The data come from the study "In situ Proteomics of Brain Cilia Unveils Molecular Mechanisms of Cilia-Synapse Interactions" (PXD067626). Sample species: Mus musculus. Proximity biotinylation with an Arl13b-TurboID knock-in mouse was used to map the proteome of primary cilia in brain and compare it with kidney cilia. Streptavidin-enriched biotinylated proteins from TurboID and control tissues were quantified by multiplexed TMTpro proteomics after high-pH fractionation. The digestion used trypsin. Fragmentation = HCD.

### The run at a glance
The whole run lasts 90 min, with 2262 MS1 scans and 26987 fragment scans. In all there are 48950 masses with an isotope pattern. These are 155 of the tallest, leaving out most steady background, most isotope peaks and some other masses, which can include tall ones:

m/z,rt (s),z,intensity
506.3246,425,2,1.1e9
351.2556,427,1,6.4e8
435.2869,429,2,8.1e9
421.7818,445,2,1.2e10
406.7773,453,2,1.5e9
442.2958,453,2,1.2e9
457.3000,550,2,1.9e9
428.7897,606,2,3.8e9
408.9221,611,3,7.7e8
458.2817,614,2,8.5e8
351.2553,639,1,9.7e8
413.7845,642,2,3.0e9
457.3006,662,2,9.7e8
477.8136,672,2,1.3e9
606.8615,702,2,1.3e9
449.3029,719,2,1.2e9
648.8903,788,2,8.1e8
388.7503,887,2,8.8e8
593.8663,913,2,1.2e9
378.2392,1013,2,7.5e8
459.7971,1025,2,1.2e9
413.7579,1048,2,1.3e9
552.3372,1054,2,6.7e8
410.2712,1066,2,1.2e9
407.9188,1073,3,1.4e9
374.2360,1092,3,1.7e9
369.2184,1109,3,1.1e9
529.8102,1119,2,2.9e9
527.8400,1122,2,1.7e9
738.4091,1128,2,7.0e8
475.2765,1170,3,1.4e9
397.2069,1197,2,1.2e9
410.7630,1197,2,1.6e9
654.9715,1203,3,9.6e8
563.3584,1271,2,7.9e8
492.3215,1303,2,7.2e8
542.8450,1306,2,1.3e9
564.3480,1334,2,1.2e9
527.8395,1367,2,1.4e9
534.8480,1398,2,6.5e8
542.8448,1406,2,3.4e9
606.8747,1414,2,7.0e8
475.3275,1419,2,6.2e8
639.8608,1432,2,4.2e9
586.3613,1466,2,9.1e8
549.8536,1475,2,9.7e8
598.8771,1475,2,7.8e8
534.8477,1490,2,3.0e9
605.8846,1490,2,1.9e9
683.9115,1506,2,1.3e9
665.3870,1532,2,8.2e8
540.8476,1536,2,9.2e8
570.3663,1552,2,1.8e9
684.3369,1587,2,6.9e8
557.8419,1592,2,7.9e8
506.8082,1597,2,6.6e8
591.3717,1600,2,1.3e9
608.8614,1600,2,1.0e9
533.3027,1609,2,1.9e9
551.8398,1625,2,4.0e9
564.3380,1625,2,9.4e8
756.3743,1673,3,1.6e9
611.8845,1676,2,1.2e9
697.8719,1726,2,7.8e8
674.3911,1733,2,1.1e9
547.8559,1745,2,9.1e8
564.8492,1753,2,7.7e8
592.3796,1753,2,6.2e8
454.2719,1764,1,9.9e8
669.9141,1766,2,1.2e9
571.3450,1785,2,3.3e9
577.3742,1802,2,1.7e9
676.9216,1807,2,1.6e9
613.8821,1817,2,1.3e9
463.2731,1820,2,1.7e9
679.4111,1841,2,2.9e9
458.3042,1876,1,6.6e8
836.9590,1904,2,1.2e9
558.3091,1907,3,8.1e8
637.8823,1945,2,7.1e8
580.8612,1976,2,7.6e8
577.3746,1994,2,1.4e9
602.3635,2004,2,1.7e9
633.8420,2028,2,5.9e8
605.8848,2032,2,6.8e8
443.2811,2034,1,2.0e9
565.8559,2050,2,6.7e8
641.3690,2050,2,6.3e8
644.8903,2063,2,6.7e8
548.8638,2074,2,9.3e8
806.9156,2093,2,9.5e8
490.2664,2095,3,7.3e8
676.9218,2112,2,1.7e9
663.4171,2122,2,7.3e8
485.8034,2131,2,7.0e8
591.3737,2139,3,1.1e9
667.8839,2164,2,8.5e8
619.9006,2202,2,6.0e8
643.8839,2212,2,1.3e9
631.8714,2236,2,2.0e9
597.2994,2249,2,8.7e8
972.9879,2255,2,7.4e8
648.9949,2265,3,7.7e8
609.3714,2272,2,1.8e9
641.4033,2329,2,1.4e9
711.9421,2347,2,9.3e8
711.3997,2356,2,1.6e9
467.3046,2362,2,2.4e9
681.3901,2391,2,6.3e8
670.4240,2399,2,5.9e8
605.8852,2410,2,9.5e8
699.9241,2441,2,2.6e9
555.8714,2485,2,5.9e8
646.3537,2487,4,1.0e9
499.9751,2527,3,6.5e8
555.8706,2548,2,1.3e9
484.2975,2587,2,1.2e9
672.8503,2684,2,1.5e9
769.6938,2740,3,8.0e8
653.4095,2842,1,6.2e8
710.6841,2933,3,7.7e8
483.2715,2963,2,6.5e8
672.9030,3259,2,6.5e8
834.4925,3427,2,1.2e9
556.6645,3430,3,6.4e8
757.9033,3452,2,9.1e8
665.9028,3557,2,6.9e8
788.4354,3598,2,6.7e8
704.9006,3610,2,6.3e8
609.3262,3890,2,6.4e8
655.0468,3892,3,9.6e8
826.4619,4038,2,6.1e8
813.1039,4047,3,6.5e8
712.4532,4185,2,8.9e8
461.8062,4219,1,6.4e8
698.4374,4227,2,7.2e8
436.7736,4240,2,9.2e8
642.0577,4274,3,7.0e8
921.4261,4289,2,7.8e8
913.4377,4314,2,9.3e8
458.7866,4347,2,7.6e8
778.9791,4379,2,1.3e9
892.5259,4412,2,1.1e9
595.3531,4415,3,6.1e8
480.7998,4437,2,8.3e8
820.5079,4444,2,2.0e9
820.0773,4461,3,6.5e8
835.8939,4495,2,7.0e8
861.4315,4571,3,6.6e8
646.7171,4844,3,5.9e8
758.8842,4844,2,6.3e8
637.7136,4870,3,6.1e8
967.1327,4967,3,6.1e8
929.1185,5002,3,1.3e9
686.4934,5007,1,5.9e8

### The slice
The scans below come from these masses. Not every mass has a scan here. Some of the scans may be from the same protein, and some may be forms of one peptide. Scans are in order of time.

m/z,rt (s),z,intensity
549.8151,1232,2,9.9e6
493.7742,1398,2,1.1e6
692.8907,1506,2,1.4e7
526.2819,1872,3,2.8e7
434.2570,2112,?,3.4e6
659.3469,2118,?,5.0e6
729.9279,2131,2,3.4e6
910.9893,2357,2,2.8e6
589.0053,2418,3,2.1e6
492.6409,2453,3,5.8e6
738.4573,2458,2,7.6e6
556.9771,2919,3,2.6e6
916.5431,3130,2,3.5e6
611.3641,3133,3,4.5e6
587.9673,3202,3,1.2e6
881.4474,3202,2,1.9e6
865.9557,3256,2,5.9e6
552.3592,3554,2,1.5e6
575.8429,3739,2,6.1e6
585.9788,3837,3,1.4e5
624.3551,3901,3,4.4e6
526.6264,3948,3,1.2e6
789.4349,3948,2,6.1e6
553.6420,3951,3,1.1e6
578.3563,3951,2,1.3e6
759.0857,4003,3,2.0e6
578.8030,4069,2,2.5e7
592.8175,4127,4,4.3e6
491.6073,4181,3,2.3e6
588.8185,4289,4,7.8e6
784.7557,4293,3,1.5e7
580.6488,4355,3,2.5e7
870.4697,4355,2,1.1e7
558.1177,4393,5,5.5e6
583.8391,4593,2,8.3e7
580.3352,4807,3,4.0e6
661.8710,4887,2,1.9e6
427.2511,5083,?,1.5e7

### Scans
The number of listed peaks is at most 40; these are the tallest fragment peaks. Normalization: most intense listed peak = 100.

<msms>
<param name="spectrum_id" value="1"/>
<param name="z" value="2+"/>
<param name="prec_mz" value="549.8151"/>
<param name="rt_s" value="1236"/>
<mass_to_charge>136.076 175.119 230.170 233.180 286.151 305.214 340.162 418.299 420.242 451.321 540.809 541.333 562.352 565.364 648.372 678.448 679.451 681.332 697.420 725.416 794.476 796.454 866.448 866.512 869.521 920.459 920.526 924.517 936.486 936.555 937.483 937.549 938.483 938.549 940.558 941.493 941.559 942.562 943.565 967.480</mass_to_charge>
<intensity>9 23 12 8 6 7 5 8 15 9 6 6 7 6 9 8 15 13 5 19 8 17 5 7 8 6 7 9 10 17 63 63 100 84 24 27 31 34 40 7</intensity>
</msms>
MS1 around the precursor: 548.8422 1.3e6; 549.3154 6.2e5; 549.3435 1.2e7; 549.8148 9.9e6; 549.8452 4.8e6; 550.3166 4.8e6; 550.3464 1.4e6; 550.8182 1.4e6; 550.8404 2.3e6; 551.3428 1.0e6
Marked peaks:
175.119: y1 +R
681.332: y6
418.299: b1 +[TMTpro]-L
562.352: b3 +SG
725.416: b4 +Y
796.454: b5 +A
924.517: b6 +Q
286.151: y2-NH3
697.420: a4
540.809: precursor-H2O^2+
136.076: imm(Y)
305.214: whole tag
Best match: [TMTpro]-LSGYAQR - 0.99
Protein: [F-actin]-monooxygenase MICAL3 (Mical3, Q8CJ19)

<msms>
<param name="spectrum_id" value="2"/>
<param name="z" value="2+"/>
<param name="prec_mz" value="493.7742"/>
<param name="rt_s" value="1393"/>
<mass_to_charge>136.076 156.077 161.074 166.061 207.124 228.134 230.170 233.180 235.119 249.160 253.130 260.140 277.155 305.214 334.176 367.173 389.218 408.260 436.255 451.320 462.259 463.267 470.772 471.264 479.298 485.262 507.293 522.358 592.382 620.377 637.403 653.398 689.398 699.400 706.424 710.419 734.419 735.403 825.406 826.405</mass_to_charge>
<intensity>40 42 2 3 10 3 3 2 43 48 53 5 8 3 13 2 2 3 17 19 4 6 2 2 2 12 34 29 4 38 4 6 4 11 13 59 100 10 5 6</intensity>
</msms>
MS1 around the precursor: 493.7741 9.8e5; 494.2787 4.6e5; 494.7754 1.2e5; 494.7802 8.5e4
Marked peaks:
253.130: y2 +HP
436.255: b1 +[TMTpro]-M
507.293: b2 +A
734.419: b5 +GLG
235.119: y2-H2O
408.260: a1
479.298: a2
706.424: a5
485.262: precursor-NH3^2+
228.134: internal GLG
305.214: whole tag
Best match: [TMTpro]-MAGLGHP - 0.45; [TMTpro]-MALGGHP - 0.20; something unlisted - 0.35
Protein: N(G),N(G)-dimethylarginine dimethylaminohydrolase 1 (Ddah1, Q9CWS0), if the peptide is right

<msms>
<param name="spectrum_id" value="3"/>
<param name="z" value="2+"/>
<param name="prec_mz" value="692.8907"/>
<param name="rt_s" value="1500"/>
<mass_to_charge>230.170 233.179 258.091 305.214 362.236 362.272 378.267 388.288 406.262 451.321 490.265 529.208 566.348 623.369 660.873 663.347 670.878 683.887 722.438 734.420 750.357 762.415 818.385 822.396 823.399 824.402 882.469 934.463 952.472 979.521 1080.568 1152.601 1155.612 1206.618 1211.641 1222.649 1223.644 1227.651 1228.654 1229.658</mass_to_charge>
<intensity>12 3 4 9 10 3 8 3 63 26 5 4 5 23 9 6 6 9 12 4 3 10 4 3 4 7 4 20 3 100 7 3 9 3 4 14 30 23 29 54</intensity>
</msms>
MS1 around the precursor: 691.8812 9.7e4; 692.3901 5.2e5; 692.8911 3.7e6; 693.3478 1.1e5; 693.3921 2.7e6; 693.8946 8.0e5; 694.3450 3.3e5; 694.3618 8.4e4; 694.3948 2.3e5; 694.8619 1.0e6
Marked peaks:
451.321: y1 +K[TMTpro]
566.348: y2 +D
623.369: y3 +G
722.438: y4 +V
882.469: y5 +C[Carbamidomethyl]
979.521: y6 +P
490.265: y6^2+
406.262: b1 +[TMTpro]-T
663.347: b3 +PC[Carbamidomethyl]
762.415: b4 +V
934.463: b6 +GD
378.267: a1
734.420: a4
683.887: precursor-H2O^2+
258.091: internal PC[Carbamidomethyl]
529.208: internal PC[Carbamidomethyl]VGD
305.214: whole tag
Best match: [TMTpro]-TPC[Carbamidomethyl]VGDK[TMTpro] - 0.99
Protein: Aggrecan core protein (Acan, Q61282)

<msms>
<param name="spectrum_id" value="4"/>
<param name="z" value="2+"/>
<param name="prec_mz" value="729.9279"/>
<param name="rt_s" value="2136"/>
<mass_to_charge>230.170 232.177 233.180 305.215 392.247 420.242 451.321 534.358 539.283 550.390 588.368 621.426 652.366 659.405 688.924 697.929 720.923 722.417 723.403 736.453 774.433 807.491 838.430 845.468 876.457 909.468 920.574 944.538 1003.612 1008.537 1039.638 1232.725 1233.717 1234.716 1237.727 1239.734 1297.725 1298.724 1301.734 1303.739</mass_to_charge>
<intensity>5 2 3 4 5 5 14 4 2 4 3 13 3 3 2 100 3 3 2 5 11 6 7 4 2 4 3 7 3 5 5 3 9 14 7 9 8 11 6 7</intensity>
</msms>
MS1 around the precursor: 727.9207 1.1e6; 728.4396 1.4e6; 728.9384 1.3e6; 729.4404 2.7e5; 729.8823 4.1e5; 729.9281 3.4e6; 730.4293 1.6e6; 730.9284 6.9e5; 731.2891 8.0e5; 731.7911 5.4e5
Marked peaks:
451.321: y1 +K[TMTpro]
550.390: y2 +V
621.426: y3 +A
736.453: y4 +D
807.491: y5 +A
920.574: y6 +I
392.247: b1 +[TMTpro]-S
539.283: b2 +M[Oxidation]
652.366: b3 +I
723.403: b4 +A
838.430: b5 +D
909.468: b6 +A
1008.537: b7 +V
1003.612: y7-CH4SO
588.368: b3-CH4SO
659.405: b4-CH4SO
774.433: b5-CH4SO
845.468: b6-CH4SO
944.538: b7-CH4SO
697.929: precursor-CH4SO^2+
720.923: precursor-H2O^2+
305.215: whole tag
Best match: [TMTpro]-SM[Oxidation]IADAVK[TMTpro] - 0.99
Protein: Isocitrate dehydrogenase [NAD] subunit, mitochondrial (Idh3b, Q91VA7)

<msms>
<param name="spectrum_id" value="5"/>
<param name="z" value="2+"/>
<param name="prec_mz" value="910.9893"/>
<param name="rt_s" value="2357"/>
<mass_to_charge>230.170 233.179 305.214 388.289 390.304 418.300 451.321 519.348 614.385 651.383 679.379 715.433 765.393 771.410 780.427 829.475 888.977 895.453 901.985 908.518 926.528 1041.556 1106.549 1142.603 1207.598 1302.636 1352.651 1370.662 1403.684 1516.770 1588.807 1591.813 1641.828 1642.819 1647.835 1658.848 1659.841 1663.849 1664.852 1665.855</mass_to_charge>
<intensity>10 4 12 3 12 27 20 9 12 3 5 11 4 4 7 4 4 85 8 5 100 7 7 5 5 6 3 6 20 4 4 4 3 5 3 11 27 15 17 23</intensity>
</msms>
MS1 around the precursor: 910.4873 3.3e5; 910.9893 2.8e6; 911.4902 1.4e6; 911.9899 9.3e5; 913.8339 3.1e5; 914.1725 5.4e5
Marked peaks:
451.321: y1 +K[TMTpro]
614.385: y2 +Y
715.433: y3 +T
829.475: y4 +N
926.528: y5 +P
1041.556: y6 +D
1142.603: y7 +T
1302.636: y8 +C[Carbamidomethyl]
1403.684: y9 +T
418.300: b1 +[TMTpro]-I
519.348: b2 +T
679.379: b3 +C[Carbamidomethyl]
780.427: b4 +T
895.453: b5 +D
1106.549: b7 +PN
1207.598: b8 +T
1370.662: b9 +Y
908.518: y5-H2O
1352.651: b9-H2O
390.304: a1
651.383: a3
901.985: precursor-H2O^2+
305.214: whole tag
Best match: [TMTpro]-ITC[Carbamidomethyl]TDPNTYK[TMTpro] - 0.99
Protein: Aggrecan core protein (Acan, Q61282)

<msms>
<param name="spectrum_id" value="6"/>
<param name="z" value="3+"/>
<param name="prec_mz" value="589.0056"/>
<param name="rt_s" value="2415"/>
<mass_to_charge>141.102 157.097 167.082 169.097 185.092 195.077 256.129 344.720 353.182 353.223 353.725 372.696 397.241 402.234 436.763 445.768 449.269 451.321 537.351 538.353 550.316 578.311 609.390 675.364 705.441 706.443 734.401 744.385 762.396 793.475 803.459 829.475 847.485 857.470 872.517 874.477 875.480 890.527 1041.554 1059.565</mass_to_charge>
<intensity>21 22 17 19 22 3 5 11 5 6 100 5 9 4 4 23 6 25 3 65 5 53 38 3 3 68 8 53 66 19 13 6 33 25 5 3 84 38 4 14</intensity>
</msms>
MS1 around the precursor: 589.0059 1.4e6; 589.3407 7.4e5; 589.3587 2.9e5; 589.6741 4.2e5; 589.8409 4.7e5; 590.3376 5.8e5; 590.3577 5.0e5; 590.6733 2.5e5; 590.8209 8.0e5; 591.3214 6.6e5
Marked peaks:
451.321: y1 +K[TMTpro]
538.353: y2 +S
609.390: y3 +A
706.443: y4 +P
353.725: y4^2+
793.475: y5 +S
397.241: y5^2+
890.527: y6 +P
445.768: y6^2+
449.269: b2 +[TMTpro]-GS
578.311: b3 +E
675.364: b4 +P
762.396: b5 +S
875.480: b6 +L
1059.565: b8 +PS
344.720: y4-H2O^2+
872.517: y6-H2O
436.763: y6-H2O^2+
744.385: b5-H2O
857.470: b6-H2O
1041.554: b8-H2O
550.316: a3
734.401: a5
847.485: a6
141.102: internal PA-CO
157.097: internal PS-CO
167.082: internal PS-H2O
169.097: internal PA
185.092: internal PS
256.129: internal SPA
353.182: internal PSPA
Best match: [TMTpro]-GSEPSLPSPASK[TMTpro] - 0.99
Protein: [F-actin]-monooxygenase MICAL3 (Mical3, Q8CJ19)

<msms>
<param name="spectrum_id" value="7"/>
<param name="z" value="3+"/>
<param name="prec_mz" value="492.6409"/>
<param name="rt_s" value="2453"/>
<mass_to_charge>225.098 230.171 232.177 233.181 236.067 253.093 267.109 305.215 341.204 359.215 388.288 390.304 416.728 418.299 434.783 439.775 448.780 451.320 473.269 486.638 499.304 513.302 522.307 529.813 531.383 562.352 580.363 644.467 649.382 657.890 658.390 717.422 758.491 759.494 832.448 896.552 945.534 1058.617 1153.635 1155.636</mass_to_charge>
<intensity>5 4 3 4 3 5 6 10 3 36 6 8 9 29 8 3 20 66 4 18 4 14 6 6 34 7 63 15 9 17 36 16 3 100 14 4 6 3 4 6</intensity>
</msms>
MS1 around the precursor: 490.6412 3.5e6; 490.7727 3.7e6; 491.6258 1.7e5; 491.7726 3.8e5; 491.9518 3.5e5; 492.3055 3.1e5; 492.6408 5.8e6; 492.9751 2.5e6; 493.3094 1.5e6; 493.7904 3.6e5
Marked peaks:
451.320: y1 +K[TMTpro]
580.363: y2 +E
717.422: y3 +H
359.215: y3^2+
832.448: y4 +D
416.728: y4^2+
945.534: y5 +L
473.269: y5^2+
1058.617: y6 +I
529.813: y6^2+
418.299: b1 +[TMTpro]-I
531.383: b2 +I
644.467: b3 +L
759.494: b4 +D
896.552: b5 +H
448.780: b5^2+
513.302: b6^2+ +E
562.352: y2-H2O
439.775: b5-H2O^2+
390.304: a1
486.638: precursor-H2O^3+
225.098: internal DH-CO
253.093: internal DH
267.109: internal HE
305.215: whole tag
Best match: [TMTpro]-IILDHEK[TMTpro] - 0.99
Protein: Arginine--tRNA ligase, cytoplasmic (Rars1, Q9D0I9)

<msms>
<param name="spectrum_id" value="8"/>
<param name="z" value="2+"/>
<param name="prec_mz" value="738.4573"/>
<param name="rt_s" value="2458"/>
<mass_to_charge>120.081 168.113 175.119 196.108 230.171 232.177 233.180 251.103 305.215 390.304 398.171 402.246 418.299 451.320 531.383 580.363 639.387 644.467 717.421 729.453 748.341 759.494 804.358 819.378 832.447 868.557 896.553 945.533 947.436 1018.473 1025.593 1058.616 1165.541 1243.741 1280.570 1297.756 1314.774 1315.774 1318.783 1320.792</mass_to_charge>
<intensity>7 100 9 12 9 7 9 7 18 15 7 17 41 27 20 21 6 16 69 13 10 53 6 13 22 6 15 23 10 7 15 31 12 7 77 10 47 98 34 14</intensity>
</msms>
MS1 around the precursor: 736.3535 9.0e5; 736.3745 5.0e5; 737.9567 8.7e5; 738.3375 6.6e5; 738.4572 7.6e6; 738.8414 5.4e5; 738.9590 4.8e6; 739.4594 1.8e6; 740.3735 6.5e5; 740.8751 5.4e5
The same neutral mass as scan 7, at another charge and at about the same time. Recurring here: that scan's b4, b5, y1, y2, y3, y4, y5 and y6.
Marked peaks:
451.320: y1 +K[TMTpro]
580.363: y2 +E
717.421: y3 +H
832.447: y4 +D
945.533: y5 +L
1058.616: y6 +I
418.299: b1 +[TMTpro]-I
531.383: b2 +I
644.467: b3 +L
759.494: b4 +D
896.553: b5 +H
1025.593: b6 +E
390.304: a1
868.557: a5
729.453: precursor-H2O^2+
305.215: whole tag
Best match: [TMTpro]-IILDHEK[TMTpro] - 0.99
Protein: Arginine--tRNA ligase, cytoplasmic (Rars1, Q9D0I9)

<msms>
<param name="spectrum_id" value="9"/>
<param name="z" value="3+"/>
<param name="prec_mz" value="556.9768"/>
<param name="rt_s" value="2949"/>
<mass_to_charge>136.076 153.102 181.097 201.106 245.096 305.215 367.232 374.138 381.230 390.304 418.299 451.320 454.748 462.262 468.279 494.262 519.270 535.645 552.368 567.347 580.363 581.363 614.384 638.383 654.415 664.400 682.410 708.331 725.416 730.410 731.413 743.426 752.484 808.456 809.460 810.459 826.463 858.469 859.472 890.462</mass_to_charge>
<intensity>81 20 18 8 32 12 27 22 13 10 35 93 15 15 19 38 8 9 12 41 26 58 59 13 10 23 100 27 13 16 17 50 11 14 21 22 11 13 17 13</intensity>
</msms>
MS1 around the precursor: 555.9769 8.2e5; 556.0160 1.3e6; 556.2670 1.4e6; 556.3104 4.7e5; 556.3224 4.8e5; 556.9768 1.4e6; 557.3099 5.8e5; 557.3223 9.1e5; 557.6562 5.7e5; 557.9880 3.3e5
Marked peaks:
451.320: y1 +K[TMTpro]
614.384: y2 +Y
743.426: y3 +E
890.462: y4 +M[Oxidation]
494.262: y5^2+ +P
418.299: b1 +[TMTpro]-I
581.363: b2 +Y
682.410: b3 +T
725.416: y3-H2O
826.463: y4-CH4SO
462.262: y5-CH4SO^2+
664.400: b3-H2O
390.304: a1
654.415: a3
535.645: precursor-CH4SO^3+
245.096: internal PM[Oxidation]
374.138: internal PM[Oxidation]E
136.076: imm(Y)
305.215: whole tag
Best match: [TMTpro]-IYTPM[Oxidation]EYK[TMTpro] - 0.99
Protein: Isocitrate dehydrogenase [NAD] subunit, mitochondrial (Idh3b, Q91VA7)

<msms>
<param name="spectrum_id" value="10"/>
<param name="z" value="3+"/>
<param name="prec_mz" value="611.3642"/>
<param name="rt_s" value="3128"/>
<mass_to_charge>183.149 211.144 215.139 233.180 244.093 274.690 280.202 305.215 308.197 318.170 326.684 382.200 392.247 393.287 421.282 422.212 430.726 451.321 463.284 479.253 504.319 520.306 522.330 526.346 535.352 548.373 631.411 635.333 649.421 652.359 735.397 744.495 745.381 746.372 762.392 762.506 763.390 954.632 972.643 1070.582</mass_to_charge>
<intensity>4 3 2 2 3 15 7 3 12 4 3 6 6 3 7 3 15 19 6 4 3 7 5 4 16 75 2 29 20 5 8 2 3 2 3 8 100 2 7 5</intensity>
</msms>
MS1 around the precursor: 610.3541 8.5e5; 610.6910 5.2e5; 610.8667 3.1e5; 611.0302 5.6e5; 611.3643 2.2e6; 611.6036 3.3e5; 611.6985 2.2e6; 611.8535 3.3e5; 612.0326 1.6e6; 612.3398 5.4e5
Marked peaks:
451.321: y1 +K[TMTpro]
548.373: y2 +P
274.690: y2^2+
649.421: y3 +T
762.506: y4 +L
972.643: y6 +PL
535.352: y7^2+ +P
392.247: b1 +[TMTpro]-S
463.284: b2 +A
520.306: b3 +G
635.333: b4 +D
763.390: b5 +Q
1070.582: b8 +PPL
631.411: y3-H2O
744.495: y4-H2O
954.632: y6-H2O
526.346: y7-H2O^2+
745.381: b5-H2O
746.372: b5-NH3
735.397: a5
183.149: internal PL-CO
211.144: internal PL
215.139: internal LT
244.093: internal DQ
308.197: internal PPL
421.282: internal PPLL
522.330: internal PPLLT
305.215: whole tag
Best match: [TMTpro]-SAGDQPPLLTPK[TMTpro] - 0.99
Protein: [F-actin]-monooxygenase MICAL3 (Mical3, Q8CJ19)

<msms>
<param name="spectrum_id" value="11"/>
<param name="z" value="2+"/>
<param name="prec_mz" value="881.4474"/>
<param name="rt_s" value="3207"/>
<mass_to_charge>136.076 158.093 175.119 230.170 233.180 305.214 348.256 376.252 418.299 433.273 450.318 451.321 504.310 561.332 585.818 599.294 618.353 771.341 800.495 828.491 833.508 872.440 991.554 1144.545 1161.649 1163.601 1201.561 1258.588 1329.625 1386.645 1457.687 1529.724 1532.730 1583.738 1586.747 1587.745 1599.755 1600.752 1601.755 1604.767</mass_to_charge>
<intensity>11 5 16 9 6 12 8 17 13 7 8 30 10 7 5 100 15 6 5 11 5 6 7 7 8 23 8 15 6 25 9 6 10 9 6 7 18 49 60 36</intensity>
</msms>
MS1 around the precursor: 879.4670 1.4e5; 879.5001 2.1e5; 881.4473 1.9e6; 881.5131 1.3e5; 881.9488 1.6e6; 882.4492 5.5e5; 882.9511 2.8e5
Marked peaks:
175.119: y1 +R
599.294: y5
771.341: y7 +GD
1144.545: y10 +PLY
1201.561: y11 +G
1258.588: y12 +G
1329.625: y13 +A
1386.645: y14 +G
376.252: b1 +[TMTpro]-A
433.273: b2 +G
504.310: b3 +A
561.332: b4 +G
618.353: b5 +G
828.491: b7 +PL
991.554: b8 +Y
1163.601: b10 +GD
158.093: y1-NH3
348.256: a1
800.495: a7
872.440: precursor-H2O^2+
136.076: imm(Y)
305.214: whole tag
Best match: [TMTpro]-AGAGGPLYGDGYGFR - 0.99
Protein: a variant or close relative of SRC kinase signaling inhibitor 1 (Srcin1, Q9QWI6)

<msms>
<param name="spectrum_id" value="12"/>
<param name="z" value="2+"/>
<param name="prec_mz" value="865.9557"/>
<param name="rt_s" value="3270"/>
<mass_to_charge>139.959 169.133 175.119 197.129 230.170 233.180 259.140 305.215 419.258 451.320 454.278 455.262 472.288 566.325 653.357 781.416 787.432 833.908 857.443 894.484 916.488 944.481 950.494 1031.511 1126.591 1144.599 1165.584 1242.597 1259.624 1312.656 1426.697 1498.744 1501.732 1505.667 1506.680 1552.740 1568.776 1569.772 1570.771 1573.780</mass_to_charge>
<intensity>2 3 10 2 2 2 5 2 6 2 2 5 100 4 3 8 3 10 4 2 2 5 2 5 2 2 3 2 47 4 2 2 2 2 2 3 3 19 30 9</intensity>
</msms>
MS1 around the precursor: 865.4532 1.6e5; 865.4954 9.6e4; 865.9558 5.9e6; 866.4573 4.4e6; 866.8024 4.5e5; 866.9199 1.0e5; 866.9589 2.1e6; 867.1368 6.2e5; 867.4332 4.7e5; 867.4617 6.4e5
Marked peaks:
175.119: y1 +R
472.288: y4 +PVT
787.432: y7 +SID
950.494: y8 +Y
1165.584: y10 +SQ
1312.656: y11 +F
419.258: b1 +[TMTpro]-N
566.325: b2 +F
653.357: b3 +S
781.416: b4 +Q
944.481: b5 +Y
1031.511: b6 +S
1144.599: b7 +I
1259.624: b8 +D
259.140: y2-NH3
454.278: y4-H2O
455.262: y4-NH3
1126.591: b7-H2O
1242.597: b8-NH3
916.488: a5
857.443: precursor-NH3^2+
169.133: internal PV-CO
197.129: internal PV
305.215: whole tag
Best match: [TMTpro]-NFSQYSIDPVTR - 0.99
Protein: [F-actin]-monooxygenase MICAL3 (Mical3, Q8CJ19)

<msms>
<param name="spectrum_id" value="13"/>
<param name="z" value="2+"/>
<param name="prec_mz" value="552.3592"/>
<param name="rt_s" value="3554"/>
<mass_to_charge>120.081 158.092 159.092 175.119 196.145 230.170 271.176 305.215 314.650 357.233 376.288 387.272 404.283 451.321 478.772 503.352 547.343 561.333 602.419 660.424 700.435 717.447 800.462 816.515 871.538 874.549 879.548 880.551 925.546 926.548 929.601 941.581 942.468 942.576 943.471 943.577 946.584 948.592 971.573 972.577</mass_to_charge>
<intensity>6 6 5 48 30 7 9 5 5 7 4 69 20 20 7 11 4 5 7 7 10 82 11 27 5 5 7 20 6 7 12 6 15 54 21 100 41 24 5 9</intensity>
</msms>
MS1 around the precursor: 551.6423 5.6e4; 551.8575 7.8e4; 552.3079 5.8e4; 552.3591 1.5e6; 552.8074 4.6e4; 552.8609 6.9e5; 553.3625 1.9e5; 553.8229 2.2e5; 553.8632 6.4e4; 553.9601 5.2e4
Marked peaks:
175.119: y1 +R
387.272: y3 +VL
700.435: y6 +VVD
404.283: b1 +[TMTpro]-V
503.352: b2 +V
602.419: b3 +V
717.447: b4 +D
816.515: b5 +V
929.601: b6 +L
158.092: y1-NH3
271.176: y2-NH3
376.288: a1
305.215: whole tag
Best match: [TMTpro]-VVVDVLR - 0.99
Protein: Amyloid protein-binding protein 2 (Appbp2, Q9DAX9)

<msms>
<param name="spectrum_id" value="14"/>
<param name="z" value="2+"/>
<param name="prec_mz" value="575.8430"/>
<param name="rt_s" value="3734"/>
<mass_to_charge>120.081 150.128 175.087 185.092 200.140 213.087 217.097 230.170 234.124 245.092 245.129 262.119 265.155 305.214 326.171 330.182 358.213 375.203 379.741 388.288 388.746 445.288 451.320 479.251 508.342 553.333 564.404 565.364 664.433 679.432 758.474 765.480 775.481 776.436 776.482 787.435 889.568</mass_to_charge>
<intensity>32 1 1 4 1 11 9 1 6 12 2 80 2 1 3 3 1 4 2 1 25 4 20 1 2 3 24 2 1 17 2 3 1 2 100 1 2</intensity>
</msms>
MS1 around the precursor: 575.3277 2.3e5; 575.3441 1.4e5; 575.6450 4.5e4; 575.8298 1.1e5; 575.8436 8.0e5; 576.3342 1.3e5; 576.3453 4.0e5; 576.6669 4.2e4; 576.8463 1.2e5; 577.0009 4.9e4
Marked peaks:
451.320: y1 +K[TMTpro]
564.404: y2 +L
679.432: y3 +D
776.482: y4 +P
388.746: y4^2+
889.568: y5 +I
445.288: y5^2+
262.119: b2 +FN
375.203: b3 +I
758.474: y4-H2O
379.741: y4-H2O^2+
245.092: b2-NH3
234.124: a2
185.092: internal PD-CO
213.087: internal PD
326.171: internal IPD
120.081: imm(F)
305.214: whole tag
Best match: FNIPDLK[TMTpro] - 0.98
Protein: V-type proton ATPase subunit C 1 (Atp6v1c1, Q9Z1G3)

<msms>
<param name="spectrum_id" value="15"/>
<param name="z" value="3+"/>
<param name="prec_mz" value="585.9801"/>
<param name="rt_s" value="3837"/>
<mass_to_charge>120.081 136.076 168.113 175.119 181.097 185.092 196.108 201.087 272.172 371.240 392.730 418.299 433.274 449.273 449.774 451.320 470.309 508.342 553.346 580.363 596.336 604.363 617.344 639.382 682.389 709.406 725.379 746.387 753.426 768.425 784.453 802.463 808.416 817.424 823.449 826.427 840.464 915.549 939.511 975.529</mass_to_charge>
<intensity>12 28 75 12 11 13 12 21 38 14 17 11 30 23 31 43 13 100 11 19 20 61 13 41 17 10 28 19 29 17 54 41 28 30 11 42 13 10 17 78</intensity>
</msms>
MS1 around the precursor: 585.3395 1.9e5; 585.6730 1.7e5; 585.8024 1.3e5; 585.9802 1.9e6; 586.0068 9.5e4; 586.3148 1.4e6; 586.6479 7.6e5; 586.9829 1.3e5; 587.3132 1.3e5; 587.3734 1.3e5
Marked peaks:
175.119: y1 +R
272.172: y2 +P
371.240: y3 +V
470.309: y4 +V
617.344: y5 +M[Oxidation]
746.387: y6 +E
817.424: y7 +A
433.274: b1 +[TMTpro]-Q
596.336: b2 +Y
725.379: b3 +E
826.427: b4 +T
939.511: b5 +L
553.346: y5-CH4SO
682.389: y6-CH4SO
753.426: y7-CH4SO
808.416: b4-H2O
136.076: imm(Y)
Best match: [TMTpro]-QYETLAEM[Oxidation]VVPR - 0.99
Protein: V-type proton ATPase subunit C 1 (Atp6v1c1, Q9Z1G3)

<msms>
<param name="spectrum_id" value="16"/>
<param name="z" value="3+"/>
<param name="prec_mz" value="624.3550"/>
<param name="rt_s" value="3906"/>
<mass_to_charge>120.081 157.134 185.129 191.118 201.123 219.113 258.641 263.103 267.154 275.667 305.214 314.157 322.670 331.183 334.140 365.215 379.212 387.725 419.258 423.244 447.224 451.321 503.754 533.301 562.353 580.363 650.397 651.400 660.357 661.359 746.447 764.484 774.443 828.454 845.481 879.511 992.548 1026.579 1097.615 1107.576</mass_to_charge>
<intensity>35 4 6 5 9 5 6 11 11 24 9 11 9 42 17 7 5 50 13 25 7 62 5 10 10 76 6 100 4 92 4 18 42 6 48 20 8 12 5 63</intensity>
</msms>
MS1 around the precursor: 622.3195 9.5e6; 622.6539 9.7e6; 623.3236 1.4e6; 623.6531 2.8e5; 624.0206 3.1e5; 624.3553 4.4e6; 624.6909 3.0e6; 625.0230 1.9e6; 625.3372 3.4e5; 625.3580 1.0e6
Marked peaks:
451.321: y1 +K[TMTpro]
580.363: y2 +E
651.400: y3 +A
764.484: y4 +I
879.511: y5 +D
1026.579: y6 +F
1097.615: y7 +A
419.258: b1 +[TMTpro]-N
533.301: b2 +N
661.359: b3 +Q
774.443: b4 +L
845.481: b5 +A
992.548: b6 +F
1107.576: b7 +D
562.353: y2-H2O
828.454: b5-NH3
746.447: a4
157.134: internal LA-CO
185.129: internal LA
191.118: internal AF-CO
219.113: internal AF
263.103: internal FD
334.140: internal AFD
447.224: internal LAFD
120.081: imm(F)
305.214: whole tag
Best match: [TMTpro]-NNQLAFDIAEK[TMTpro] - 0.99
Protein: [F-actin]-monooxygenase MICAL3 (Mical3, Q8CJ19)

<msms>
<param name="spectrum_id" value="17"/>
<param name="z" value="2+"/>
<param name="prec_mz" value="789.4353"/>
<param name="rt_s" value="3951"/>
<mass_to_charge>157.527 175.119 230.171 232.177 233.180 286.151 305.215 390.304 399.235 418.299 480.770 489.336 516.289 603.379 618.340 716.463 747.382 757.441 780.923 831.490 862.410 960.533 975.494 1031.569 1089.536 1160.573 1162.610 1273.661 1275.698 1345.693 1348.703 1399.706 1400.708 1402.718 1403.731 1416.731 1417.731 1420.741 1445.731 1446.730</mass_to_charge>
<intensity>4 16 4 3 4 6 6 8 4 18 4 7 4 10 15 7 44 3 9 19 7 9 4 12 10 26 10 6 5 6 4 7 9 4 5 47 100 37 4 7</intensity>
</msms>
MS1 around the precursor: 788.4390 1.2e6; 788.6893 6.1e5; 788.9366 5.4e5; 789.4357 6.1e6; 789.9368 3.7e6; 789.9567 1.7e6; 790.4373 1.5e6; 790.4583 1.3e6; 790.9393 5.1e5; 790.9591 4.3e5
Marked peaks:
175.119: y1 +R
618.340: y5
747.382: y6 +E
862.410: y7 +D
975.494: y8 +I
1089.536: y9 +N
1160.573: y10 +A
418.299: b1 +[TMTpro]-L
489.336: b2 +A
603.379: b3 +N
716.463: b4 +I
831.490: b5 +D
960.533: b6 +E
1031.569: b7 +A
1162.610: b8 +M
1275.698: b9 +L
286.151: y2-NH3
399.235: y3-NH3
390.304: a1
780.923: precursor-NH3^2+
305.215: whole tag
Best match: [TMTpro]-LANIDEAMLQR - 0.99
Protein: Arginine--tRNA ligase, cytoplasmic (Rars1, Q9D0I9)

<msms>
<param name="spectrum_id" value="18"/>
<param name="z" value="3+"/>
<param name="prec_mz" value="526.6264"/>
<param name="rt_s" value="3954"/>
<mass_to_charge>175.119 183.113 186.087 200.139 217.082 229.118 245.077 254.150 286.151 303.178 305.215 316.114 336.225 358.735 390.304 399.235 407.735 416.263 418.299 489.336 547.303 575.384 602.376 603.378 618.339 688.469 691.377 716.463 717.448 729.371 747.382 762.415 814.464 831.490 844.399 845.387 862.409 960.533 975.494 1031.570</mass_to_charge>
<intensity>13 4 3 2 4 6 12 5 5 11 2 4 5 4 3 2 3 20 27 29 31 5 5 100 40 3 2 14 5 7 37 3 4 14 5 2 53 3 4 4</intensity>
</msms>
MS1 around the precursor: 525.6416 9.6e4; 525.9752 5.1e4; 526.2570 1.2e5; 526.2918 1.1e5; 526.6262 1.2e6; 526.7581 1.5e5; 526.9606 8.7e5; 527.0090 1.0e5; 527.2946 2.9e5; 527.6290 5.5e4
Same neutral mass as scan 17, in a different charge state and at about the same time. The peaks in common include that scan's b5, b6, b7, y1, y5, y6, y7 and y8.
Marked peaks:
175.119: y1 +R
303.178: y2 +Q
416.263: y3 +L
547.303: y4 +M
618.339: y5 +A
747.382: y6 +E
862.409: y7 +D
975.494: y8 +I
418.299: b1 +[TMTpro]-L
489.336: b2 +A
603.378: b3 +N
716.463: b4 +I
831.490: b5 +D
960.533: b6 +E
1031.570: b7 +A
286.151: y2-NH3
399.235: y3-NH3
729.371: y6-H2O
844.399: y7-H2O
845.387: y7-NH3
814.464: b5-NH3
390.304: a1
575.384: a3
688.469: a4
186.087: internal AN
217.082: internal DE-CO
229.118: internal ID
245.077: internal DE
316.114: internal DEA
305.215: whole tag
Best match: [TMTpro]-LANIDEAMLQR - 0.99
Protein: Arginine--tRNA ligase, cytoplasmic (Rars1, Q9D0I9)

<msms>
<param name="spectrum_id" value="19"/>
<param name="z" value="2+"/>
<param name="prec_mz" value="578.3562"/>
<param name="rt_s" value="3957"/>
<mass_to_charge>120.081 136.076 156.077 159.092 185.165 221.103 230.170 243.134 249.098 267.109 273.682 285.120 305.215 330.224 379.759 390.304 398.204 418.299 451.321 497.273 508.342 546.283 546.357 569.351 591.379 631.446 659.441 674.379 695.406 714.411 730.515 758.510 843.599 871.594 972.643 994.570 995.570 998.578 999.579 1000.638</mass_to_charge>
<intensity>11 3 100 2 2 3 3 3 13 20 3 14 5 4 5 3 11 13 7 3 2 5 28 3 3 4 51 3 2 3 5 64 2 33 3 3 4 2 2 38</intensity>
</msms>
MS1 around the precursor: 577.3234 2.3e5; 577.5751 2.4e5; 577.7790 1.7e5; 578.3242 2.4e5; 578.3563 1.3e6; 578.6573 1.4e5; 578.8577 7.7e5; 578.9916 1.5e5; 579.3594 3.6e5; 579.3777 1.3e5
Marked peaks:
156.077: y1 +H
285.120: y2 +E
398.204: y3 +L
497.273: y4 +V
418.299: b1 +[TMTpro]-L
546.357: b2 +Q
659.441: b3 +L
758.510: b4 +V
871.594: b5 +L
1000.638: b6 +E
267.109: y2-H2O
390.304: a1
631.446: a3
730.515: a4
843.599: a5
972.643: a6
569.351: precursor-H2O^2+
243.134: internal LE
305.215: whole tag
Best match: [TMTpro]-LQLVLEH - 0.99
Protein: RUS family member 1 (Rusf1, Q91W34)

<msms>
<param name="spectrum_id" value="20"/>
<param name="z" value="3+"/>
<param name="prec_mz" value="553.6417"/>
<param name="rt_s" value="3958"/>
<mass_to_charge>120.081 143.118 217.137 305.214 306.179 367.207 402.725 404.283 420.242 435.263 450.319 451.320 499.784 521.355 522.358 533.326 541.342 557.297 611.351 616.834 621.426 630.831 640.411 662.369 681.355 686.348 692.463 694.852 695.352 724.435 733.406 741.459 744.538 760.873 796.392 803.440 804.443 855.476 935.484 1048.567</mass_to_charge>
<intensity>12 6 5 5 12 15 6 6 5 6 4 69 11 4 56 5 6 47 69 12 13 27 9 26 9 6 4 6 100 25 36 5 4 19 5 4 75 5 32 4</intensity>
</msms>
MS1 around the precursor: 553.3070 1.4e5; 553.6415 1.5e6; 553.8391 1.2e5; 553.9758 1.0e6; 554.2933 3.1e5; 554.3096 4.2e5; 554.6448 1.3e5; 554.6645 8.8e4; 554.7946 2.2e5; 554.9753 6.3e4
Marked peaks:
451.320: y1 +K[TMTpro]
611.351: y2 +C[Carbamidomethyl]
306.179: y2^2+
724.435: y3 +L
855.476: y4 +M
420.242: b1 +[TMTpro]-D
533.326: b2 +L
662.369: b3 +E
733.406: b4 +A
804.443: b5 +A
935.484: b6 +M
1048.567: b7 +L
305.214: whole tag
Best match: [TMTpro]-DLEAAMLC[Carbamidomethyl]K[TMTpro] - 0.99
Protein: [F-actin]-monooxygenase MICAL3 (Mical3, Q8CJ19)

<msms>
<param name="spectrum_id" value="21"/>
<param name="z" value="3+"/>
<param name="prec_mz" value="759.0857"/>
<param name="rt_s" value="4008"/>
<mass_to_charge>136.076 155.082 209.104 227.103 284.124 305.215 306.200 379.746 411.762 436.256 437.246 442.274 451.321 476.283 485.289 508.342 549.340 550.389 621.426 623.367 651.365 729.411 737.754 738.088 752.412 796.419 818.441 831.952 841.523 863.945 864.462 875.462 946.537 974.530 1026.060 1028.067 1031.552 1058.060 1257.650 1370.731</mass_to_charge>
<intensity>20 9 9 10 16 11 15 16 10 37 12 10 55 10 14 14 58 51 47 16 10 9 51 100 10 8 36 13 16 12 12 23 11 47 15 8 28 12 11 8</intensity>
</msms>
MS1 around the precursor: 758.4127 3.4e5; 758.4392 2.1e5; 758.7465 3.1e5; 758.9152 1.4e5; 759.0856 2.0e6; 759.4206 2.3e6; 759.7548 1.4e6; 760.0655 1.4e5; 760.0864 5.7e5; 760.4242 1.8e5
Marked peaks:
451.321: y1 +K[TMTpro]
550.389: y2 +V
621.426: y3 +A
379.746: y4^2+ +H
651.365: y9^2+
729.411: y11^2+ +GV
436.256: b1 +[TMTpro]-M
549.340: b2 +L
818.441: b5 +PGD
875.462: b6 +G
974.530: b7 +V
1031.552: b8 +G
1257.650: b10 +PE
1370.731: b11 +L
841.523: y5-CH4SO
946.537: a7
737.754: precursor-CH4SO^3+
155.082: internal PG
209.104: internal HA
227.103: internal PE
284.124: internal GPE
305.215: whole tag
738.088: precursor-CH4SO^3+ iso1
Best match: [TMTpro]-MLPGDGVGPELM[Oxidation]HAVK[TMTpro] - 0.98
Protein: Isocitrate dehydrogenase [NAD] subunit, mitochondrial (Idh3b, Q91VA7)

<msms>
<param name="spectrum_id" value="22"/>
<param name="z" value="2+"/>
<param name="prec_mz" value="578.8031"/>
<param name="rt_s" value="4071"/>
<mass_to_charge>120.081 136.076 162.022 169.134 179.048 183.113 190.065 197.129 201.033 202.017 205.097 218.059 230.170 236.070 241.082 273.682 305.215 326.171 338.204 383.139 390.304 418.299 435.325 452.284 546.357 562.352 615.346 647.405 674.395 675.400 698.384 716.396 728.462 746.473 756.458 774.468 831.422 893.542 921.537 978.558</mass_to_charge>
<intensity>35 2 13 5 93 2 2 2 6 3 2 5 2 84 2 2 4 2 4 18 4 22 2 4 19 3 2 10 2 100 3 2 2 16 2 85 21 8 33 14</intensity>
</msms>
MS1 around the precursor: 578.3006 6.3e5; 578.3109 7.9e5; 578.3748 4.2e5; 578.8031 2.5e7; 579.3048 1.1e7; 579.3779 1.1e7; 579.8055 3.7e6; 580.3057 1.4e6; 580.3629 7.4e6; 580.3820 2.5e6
Marked peaks:
179.048: y1 +C[Carbamidomethyl]
236.070: y2 +G
383.139: y3 +F
418.299: b1 +[TMTpro]-L
546.357: b2 +Q
675.400: b3 +E
774.468: b4 +V
921.537: b5 +F
978.558: b6 +G
218.059: y2-H2O
756.458: b4-H2O
390.304: a1
647.405: a3
746.473: a4
893.542: a5
205.097: internal FG
120.081: imm(F)
305.215: whole tag
Best match: [TMTpro]-LQEVFGC[Carbamidomethyl] - 0.99
Protein: Arginine--tRNA ligase, cytoplasmic (Rars1, Q9D0I9)

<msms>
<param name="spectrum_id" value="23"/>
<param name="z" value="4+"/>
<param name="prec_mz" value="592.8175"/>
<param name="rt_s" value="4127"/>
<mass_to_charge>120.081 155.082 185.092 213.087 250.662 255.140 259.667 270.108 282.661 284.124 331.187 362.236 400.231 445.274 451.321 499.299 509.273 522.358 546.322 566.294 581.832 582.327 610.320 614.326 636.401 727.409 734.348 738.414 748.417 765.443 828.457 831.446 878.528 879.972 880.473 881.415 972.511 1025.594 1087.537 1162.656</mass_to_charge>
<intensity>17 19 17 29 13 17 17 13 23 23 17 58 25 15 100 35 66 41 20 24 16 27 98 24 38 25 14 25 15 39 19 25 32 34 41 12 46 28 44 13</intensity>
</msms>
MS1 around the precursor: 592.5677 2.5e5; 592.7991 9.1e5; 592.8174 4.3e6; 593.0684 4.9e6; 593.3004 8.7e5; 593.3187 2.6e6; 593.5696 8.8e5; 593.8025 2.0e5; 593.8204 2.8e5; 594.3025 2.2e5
Marked peaks:
451.321: y1 +K[TMTpro]
522.358: y2 +A
636.401: y3 +N
765.443: y4 +E
878.528: y5 +L
1025.594: y6 +F
1162.656: y7 +H
581.832: y7^2+
738.414: y10^2+ +AEI
831.446: y12^2+ +GE
879.972: y13^2+ +P
362.236: b1 +[TMTpro]-G
509.273: b2 +M[Oxidation]
610.320: b3 +T
748.417: y4-NH3
445.274: b2-CH4SO
546.322: b3-CH4SO
582.327: a3
155.082: internal PG
284.124: internal PGE
120.081: imm(F)
880.473: y13^2+ iso1
Best match: [TMTpro]-GM[Oxidation]TPGEAEIHFLENAK[TMTpro] - 0.99
Protein: Band 4.1-like protein 1 (Epb41l1, Q9Z2H5)

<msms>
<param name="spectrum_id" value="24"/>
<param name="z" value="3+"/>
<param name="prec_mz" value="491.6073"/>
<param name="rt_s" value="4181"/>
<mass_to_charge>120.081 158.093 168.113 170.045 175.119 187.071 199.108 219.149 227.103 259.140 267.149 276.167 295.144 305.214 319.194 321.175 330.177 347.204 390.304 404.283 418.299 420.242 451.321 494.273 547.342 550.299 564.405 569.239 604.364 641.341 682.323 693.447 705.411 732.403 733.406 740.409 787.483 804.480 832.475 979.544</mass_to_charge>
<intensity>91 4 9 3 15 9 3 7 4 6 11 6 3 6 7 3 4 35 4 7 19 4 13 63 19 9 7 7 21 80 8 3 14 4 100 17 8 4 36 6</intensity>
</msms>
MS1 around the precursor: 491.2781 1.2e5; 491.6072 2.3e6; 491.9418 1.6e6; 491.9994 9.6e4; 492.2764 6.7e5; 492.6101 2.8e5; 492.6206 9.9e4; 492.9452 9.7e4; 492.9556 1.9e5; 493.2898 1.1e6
Marked peaks:
175.119: y1 +R
276.167: y2 +T
347.204: y3 +A
494.273: y4 +F
641.341: y5 +F
321.175: y5^2+
740.409: y6 +V
418.299: b1 +[TMTpro]-L
547.342: b2 +E
604.364: b3 +G
733.406: b4 +E
832.475: b5 +V
979.544: b6 +F
158.093: y1-NH3
259.140: y2-NH3
330.177: y3-NH3
390.304: a1
705.411: a4
804.480: a5
187.071: internal EG
267.149: internal FF-CO
295.144: internal FF
120.081: imm(F)
305.214: whole tag
Best match: [TMTpro]-LEGEVFFATR - 0.99
Protein: Aggrecan core protein (Acan, Q61282)

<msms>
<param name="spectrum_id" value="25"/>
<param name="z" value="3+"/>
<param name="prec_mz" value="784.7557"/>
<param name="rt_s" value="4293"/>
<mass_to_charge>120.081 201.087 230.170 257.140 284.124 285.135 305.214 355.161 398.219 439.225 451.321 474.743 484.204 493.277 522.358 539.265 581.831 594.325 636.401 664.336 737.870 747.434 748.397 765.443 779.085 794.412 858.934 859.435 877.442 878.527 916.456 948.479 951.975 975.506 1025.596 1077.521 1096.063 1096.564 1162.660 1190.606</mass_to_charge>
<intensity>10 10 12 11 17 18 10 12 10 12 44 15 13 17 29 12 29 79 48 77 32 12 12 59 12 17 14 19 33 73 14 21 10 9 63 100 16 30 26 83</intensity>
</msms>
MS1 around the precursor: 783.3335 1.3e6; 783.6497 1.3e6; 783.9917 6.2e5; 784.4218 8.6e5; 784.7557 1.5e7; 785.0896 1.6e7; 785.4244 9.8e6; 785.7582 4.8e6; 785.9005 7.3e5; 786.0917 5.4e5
Against scan 23, this peptide measures about 16.00 Da lighter. Shared peaks include scan 23's y1, y2, y3, y4, y5, y6, y7 and y7^2+. Moved by the same mass: scan 23's b2 to 493.277, b3 to 594.325.
Marked peaks:
451.321: y1 +K[TMTpro]
522.358: y2 +A
636.401: y3 +N
765.443: y4 +E
878.527: y5 +L
1025.596: y6 +F
1162.660: y7 +H
581.831: y7^2+
493.277: b2 +[TMTpro]-GM
594.325: b3 +T
748.397: b5 +PG
877.442: b6 +E
948.479: b7 +A
1077.521: b8 +E
1190.606: b9 +I
664.336: b10^2+ +H
737.870: b11^2+ +F
794.412: b12^2+ +L
858.934: b13^2+ +E
747.434: y4-H2O
859.435: b6-H2O
779.085: precursor-NH3^3+
201.087: internal EA
257.140: internal HF-CO
284.124: internal PGE
285.135: internal HF
355.161: internal PGEA
398.219: internal IHF
484.204: internal PGEAE
120.081: imm(F)
305.214: whole tag
Best match: [TMTpro]-GMTPGEAEIHFLENAK[TMTpro] - 0.99
Protein: Band 4.1-like protein 1 (Epb41l1, Q9Z2H5)

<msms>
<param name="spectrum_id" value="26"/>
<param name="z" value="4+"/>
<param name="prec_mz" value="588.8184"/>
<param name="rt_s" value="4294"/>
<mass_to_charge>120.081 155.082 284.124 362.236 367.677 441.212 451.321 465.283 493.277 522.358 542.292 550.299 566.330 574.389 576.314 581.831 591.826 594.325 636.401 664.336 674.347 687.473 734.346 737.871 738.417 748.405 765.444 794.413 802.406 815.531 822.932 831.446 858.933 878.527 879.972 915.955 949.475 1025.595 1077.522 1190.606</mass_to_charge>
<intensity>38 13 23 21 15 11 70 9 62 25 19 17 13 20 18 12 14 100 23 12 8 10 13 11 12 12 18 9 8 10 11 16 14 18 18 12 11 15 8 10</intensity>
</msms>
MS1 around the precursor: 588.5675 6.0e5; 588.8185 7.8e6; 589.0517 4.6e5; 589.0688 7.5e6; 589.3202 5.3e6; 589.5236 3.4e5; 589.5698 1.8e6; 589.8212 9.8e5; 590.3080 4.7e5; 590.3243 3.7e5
Same neutral mass as scan 25, in a different charge state and at about the same time. The peaks in common include scan 25's b13^2+, y1, y2, y3, y4, y5, y6 and y7^2+.
Marked peaks:
451.321: y1 +K[TMTpro]
522.358: y2 +A
636.401: y3 +N
765.444: y4 +E
878.527: y5 +L
1025.595: y6 +F
581.831: y7^2+ +H
738.417: y10^2+ +AEI
831.446: y12^2+ +GE
879.972: y13^2+ +P
362.236: b1 +[TMTpro]-G
493.277: b2 +M
594.325: b3 +T
748.405: b5 +PG
1077.522: b8 +EAE
1190.606: b9 +I
664.336: b10^2+ +H
737.871: b11^2+ +F
794.413: b12^2+ +L
858.933: b13^2+ +E
915.955: b14^2+ +N
822.932: y12-NH3^2+
576.314: b3-H2O
465.283: a2
566.330: a3
155.082: internal PG
284.124: internal PGE
120.081: imm(F)
Best match: [TMTpro]-GMTPGEAEIHFLENAK[TMTpro] - 0.99
Protein: Band 4.1-like protein 1 (Epb41l1, Q9Z2H5)

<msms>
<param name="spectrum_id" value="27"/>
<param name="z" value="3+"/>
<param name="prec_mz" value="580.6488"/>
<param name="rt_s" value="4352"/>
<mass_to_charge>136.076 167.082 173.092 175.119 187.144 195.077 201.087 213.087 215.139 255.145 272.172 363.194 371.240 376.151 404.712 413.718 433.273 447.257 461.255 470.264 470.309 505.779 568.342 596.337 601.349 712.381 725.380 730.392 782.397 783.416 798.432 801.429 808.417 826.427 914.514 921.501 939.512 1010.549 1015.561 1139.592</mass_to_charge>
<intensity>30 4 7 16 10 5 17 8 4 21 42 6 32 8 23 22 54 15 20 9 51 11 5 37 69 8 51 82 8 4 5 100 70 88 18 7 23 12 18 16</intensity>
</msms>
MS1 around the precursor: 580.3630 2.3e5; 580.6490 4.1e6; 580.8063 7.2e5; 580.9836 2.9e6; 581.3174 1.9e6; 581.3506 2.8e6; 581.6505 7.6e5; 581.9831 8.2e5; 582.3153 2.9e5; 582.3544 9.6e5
Compared with scan 15, the neutral mass is about 15.99 Da lighter. The peaks in common include that scan's b2, b3, b4, b5, y1, y2, y3 and y4. Shifted by that mass: scan 15's y5 to 601.349, y6 to 730.392, y7 to 801.429.
Marked peaks:
175.119: y1 +R
272.172: y2 +P
371.240: y3 +V
470.309: y4 +V
601.349: y5 +M
730.392: y6 +E
801.429: y7 +A
914.514: y8 +L
1015.561: y9 +T
433.273: b1 +[TMTpro]-Q
596.337: b2 +Y
725.380: b3 +E
826.427: b4 +T
939.512: b5 +L
1010.549: b6 +A
1139.592: b7 +E
255.145: y2-NH3
712.381: y6-H2O
783.416: y7-H2O
808.417: b4-H2O
921.501: b5-H2O
568.342: a2
798.432: a4
173.092: internal AE-CO
187.144: internal TL-CO
201.087: internal AE
215.139: internal TL
136.076: imm(Y)
Best match: [TMTpro]-QYETLAEMVVPR - 0.99
Protein: V-type proton ATPase subunit C 1 (Atp6v1c1, Q9Z1G3)

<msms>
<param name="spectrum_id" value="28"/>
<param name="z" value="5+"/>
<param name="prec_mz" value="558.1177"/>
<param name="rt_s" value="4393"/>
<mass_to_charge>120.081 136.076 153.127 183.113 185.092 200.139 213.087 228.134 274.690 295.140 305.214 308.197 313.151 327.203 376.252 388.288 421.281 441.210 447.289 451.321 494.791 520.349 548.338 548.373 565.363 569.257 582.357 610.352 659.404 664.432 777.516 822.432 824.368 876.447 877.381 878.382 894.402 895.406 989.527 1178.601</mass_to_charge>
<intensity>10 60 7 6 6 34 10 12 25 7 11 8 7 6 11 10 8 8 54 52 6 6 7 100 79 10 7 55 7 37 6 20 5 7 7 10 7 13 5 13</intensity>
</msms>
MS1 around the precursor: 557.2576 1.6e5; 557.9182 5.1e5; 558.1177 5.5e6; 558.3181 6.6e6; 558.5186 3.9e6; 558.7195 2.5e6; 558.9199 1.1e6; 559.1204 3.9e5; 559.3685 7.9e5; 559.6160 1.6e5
Marked peaks:
451.321: y1 +K[TMTpro]
548.373: y2 +P
274.690: y2^2+
494.791: y6^2+
376.252: b1 +[TMTpro]-A
447.289: b2 +A
610.352: b3 +Y
822.432: b5 +PD
1178.601: b8 +LEN
659.404: y3-NH3
582.357: a3
185.092: internal PS
213.087: internal PD
295.140: internal PSQ-H2O
308.197: internal PPL
313.151: internal PSQ
421.281: internal PPLI
441.210: internal PSQQ
520.349: internal PPLIV
569.257: internal PDLEN
136.076: imm(Y)
305.214: whole tag
Best match: [TMTpro]-AAYPDLENPPLIVTPSQQPK[TMTpro] - 0.90
Protein: Arginine--tRNA ligase, cytoplasmic (Rars1, Q9D0I9)

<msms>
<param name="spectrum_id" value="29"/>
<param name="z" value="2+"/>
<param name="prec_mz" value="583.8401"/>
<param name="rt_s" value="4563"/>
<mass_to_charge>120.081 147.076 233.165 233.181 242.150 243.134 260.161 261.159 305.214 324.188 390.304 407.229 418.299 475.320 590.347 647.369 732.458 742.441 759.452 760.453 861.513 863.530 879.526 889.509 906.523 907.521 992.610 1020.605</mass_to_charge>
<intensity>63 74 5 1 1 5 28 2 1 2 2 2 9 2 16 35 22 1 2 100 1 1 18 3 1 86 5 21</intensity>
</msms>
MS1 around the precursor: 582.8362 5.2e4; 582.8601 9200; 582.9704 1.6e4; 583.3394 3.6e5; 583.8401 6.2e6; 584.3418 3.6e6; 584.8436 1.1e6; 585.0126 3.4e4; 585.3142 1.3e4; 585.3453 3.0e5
Marked peaks:
147.076: y1 +Q
260.161: y2 +L
407.229: y3 +F
418.299: b1 +[TMTpro]-L
475.320: b2 +G
590.347: b3 +D
647.369: b4 +G
760.453: b5 +L
907.521: b6 +F
1020.605: b7 +L
242.150: y2-H2O
243.134: y2-NH3
742.441: b5-H2O
889.509: b6-H2O
390.304: a1
732.458: a5
879.526: a6
992.610: a7
233.165: internal LF-CO
261.159: internal LF
120.081: imm(F)
305.214: whole tag
Best match: [TMTpro]-LGDGLFLQ - 0.99
Protein: Isocitrate dehydrogenase [NAD] subunit, mitochondrial (Idh3b, Q91VA7) (or a close relative)

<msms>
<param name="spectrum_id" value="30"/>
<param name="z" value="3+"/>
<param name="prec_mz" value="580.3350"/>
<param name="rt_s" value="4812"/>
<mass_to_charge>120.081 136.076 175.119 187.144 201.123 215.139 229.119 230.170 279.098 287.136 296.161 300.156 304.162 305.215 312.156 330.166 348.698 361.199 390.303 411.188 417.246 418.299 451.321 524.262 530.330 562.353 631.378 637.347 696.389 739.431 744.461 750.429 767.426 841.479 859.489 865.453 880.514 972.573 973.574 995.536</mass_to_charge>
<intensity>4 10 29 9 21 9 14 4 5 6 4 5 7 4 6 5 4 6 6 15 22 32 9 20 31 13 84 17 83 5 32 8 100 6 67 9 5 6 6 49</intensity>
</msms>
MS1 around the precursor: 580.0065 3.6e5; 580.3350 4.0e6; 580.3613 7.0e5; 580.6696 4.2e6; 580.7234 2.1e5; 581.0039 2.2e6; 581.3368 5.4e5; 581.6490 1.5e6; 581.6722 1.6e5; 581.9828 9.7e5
Marked peaks:
175.119: y1 +R
304.162: y2 +E
417.246: y3 +I
530.330: y4 +L
631.378: y5 +T
744.461: y6 +I
859.489: y7 +D
972.573: y8 +L
418.299: b1 +[TMTpro]-I
696.389: b3 +YD
767.426: b4 +A
880.514: b5 +L
995.536: b6 +D
287.136: y2-NH3
841.479: y7-H2O
390.303: a1
739.431: a4
187.144: internal IT-CO
201.123: internal LD-CO
215.139: internal IT
229.119: internal LD
279.098: internal YD
300.156: internal DAL
312.156: internal DIT-H2O
330.166: internal DIT
136.076: imm(Y)
305.215: whole tag
973.574: y8 iso1
Best match: [TMTpro]-IYDALDITLIER - 0.99
Protein: Arginine--tRNA ligase, cytoplasmic (Rars1, Q9D0I9)

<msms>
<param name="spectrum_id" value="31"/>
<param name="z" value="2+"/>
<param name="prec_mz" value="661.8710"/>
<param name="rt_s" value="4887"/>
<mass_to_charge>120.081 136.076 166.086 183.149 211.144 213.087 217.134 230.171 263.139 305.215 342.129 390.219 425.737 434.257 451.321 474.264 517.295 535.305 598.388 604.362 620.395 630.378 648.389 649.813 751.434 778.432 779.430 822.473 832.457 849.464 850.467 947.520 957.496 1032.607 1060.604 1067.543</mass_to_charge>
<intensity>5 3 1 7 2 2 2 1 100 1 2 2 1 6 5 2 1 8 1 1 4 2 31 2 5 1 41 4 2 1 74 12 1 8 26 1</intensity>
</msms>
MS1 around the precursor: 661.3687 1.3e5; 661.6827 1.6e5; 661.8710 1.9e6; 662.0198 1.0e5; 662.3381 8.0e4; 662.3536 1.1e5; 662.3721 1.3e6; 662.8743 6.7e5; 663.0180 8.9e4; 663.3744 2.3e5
Marked peaks:
166.086: y1 +F
263.139: y2 +P
434.257: b1 +[TMTpro]-E
535.305: b2 +T
648.389: b3 +L
779.430: b4 +M
850.467: b5 +A
947.520: b6 +P
1060.604: b7 +I
517.295: b2-H2O
630.378: b3-H2O
832.457: b5-H2O
620.395: a3
751.434: a4
822.473: a5
1032.607: a7
183.149: internal PI-CO
211.144: internal PI
120.081: imm(F)
305.215: whole tag
Best match: [TMTpro]-ETLMAPIPF - 0.99
Protein: TBC1 domain family member 5 (Tbc1d5, Q80XQ2)

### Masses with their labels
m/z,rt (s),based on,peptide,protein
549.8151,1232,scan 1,[TMTpro]-LSGYAQR,Mical3
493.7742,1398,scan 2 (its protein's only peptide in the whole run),[TMTpro]-MAGLGHP (only a guess),"Ddah1, if the peptide is right (rests on one peptide)"
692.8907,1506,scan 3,[TMTpro]-TPC[Carbamidomethyl]VGDK[TMTpro],Acan
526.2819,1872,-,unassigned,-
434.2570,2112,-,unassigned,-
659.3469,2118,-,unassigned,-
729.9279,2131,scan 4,[TMTpro]-SM[Oxidation]IADAVK[TMTpro],Idh3b
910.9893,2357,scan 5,[TMTpro]-ITC[Carbamidomethyl]TDPNTYK[TMTpro],Acan
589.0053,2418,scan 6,[TMTpro]-GSEPSLPSPASK[TMTpro],Mical3
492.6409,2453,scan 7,[TMTpro]-IILDHEK[TMTpro],Rars1
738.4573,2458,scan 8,[TMTpro]-IILDHEK[TMTpro],Rars1
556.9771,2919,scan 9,[TMTpro]-IYTPM[Oxidation]EYK[TMTpro],Idh3b
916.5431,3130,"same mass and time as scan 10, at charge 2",[TMTpro]-SAGDQPPLLTPK[TMTpro],Mical3
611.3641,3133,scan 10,[TMTpro]-SAGDQPPLLTPK[TMTpro],Mical3
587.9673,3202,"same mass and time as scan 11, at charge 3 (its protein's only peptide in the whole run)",[TMTpro]-AGAGGPLYGDGYGFR,a variant or close relative of Srcin1 (rests on one peptide)
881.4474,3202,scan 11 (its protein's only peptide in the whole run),[TMTpro]-AGAGGPLYGDGYGFR,a variant or close relative of Srcin1 (rests on one peptide)
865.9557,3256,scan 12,[TMTpro]-NFSQYSIDPVTR,Mical3
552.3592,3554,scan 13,[TMTpro]-VVVDVLR,Appbp2
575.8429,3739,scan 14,FNIPDLK[TMTpro],Atp6v1c1
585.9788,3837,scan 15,[TMTpro]-QYETLAEM[Oxidation]VVPR,Atp6v1c1
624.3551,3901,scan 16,[TMTpro]-NNQLAFDIAEK[TMTpro],Mical3
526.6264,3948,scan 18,[TMTpro]-LANIDEAMLQR,Rars1
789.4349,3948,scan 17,[TMTpro]-LANIDEAMLQR,Rars1
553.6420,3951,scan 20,[TMTpro]-DLEAAMLC[Carbamidomethyl]K[TMTpro],Mical3
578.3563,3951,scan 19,[TMTpro]-LQLVLEH,Rusf1
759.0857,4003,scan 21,[TMTpro]-MLPGDGVGPELM[Oxidation]HAVK[TMTpro],Idh3b
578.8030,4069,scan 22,[TMTpro]-LQEVFGC[Carbamidomethyl],Rars1
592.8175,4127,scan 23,[TMTpro]-GM[Oxidation]TPGEAEIHFLENAK[TMTpro],Epb41l1
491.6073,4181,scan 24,[TMTpro]-LEGEVFFATR,Acan
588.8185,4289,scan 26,[TMTpro]-GMTPGEAEIHFLENAK[TMTpro],Epb41l1
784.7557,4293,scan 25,[TMTpro]-GMTPGEAEIHFLENAK[TMTpro],Epb41l1
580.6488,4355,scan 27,[TMTpro]-QYETLAEMVVPR,Atp6v1c1
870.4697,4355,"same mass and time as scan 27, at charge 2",[TMTpro]-QYETLAEMVVPR,Atp6v1c1
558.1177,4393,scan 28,[TMTpro]-AAYPDLENPPLIVTPSQQPK[TMTpro],Rars1
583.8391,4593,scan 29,[TMTpro]-LGDGLFLQ,Idh3b (or a close relative)
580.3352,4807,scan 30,[TMTpro]-IYDALDITLIER,Rars1
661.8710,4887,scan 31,[TMTpro]-ETLMAPIPF,Tbc1d5
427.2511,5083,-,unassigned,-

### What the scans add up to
- Scans 1, 6, 10, 12, 16 and 20: 6 peptides of [F-actin]-monooxygenase MICAL3 (Mical3, Q8CJ19). These scans cover residues 459-470, 578-588, 822-828, 1346-1357, 1392-1403 and 1978-1986 of its 1993 residues.
- Scans 3, 5 and 24: 3 peptides of Aggrecan core protein (Acan, Q61282). These scans cover residues 552-558, 585-594 and 2103-2112 of its 2132 residues.
- Scans 4, 9, 21 and 29: 4 peptides of Isocitrate dehydrogenase [NAD] subunit, mitochondrial (Idh3b, Q91VA7). These scans cover residues 52-67, 114-121, 223-230 and 342-349 of its 384 residues. 1 of the peptides could also come from a close relative.
- Scans 7, 8, 17, 18, 22, 28 and 30: 5 peptides of Arginine--tRNA ligase, cytoplasmic (Rars1, Q9D0I9). These scans cover residues 80-86, 90-109, 322-333, 547-557 and 564-570 of its 660 residues.
- Scans 14, 15 and 27: 2 peptides of V-type proton ATPase subunit C 1 (Atp6v1c1, Q9Z1G3). These scans cover residues 38-44 and 200-211 of its 382 residues.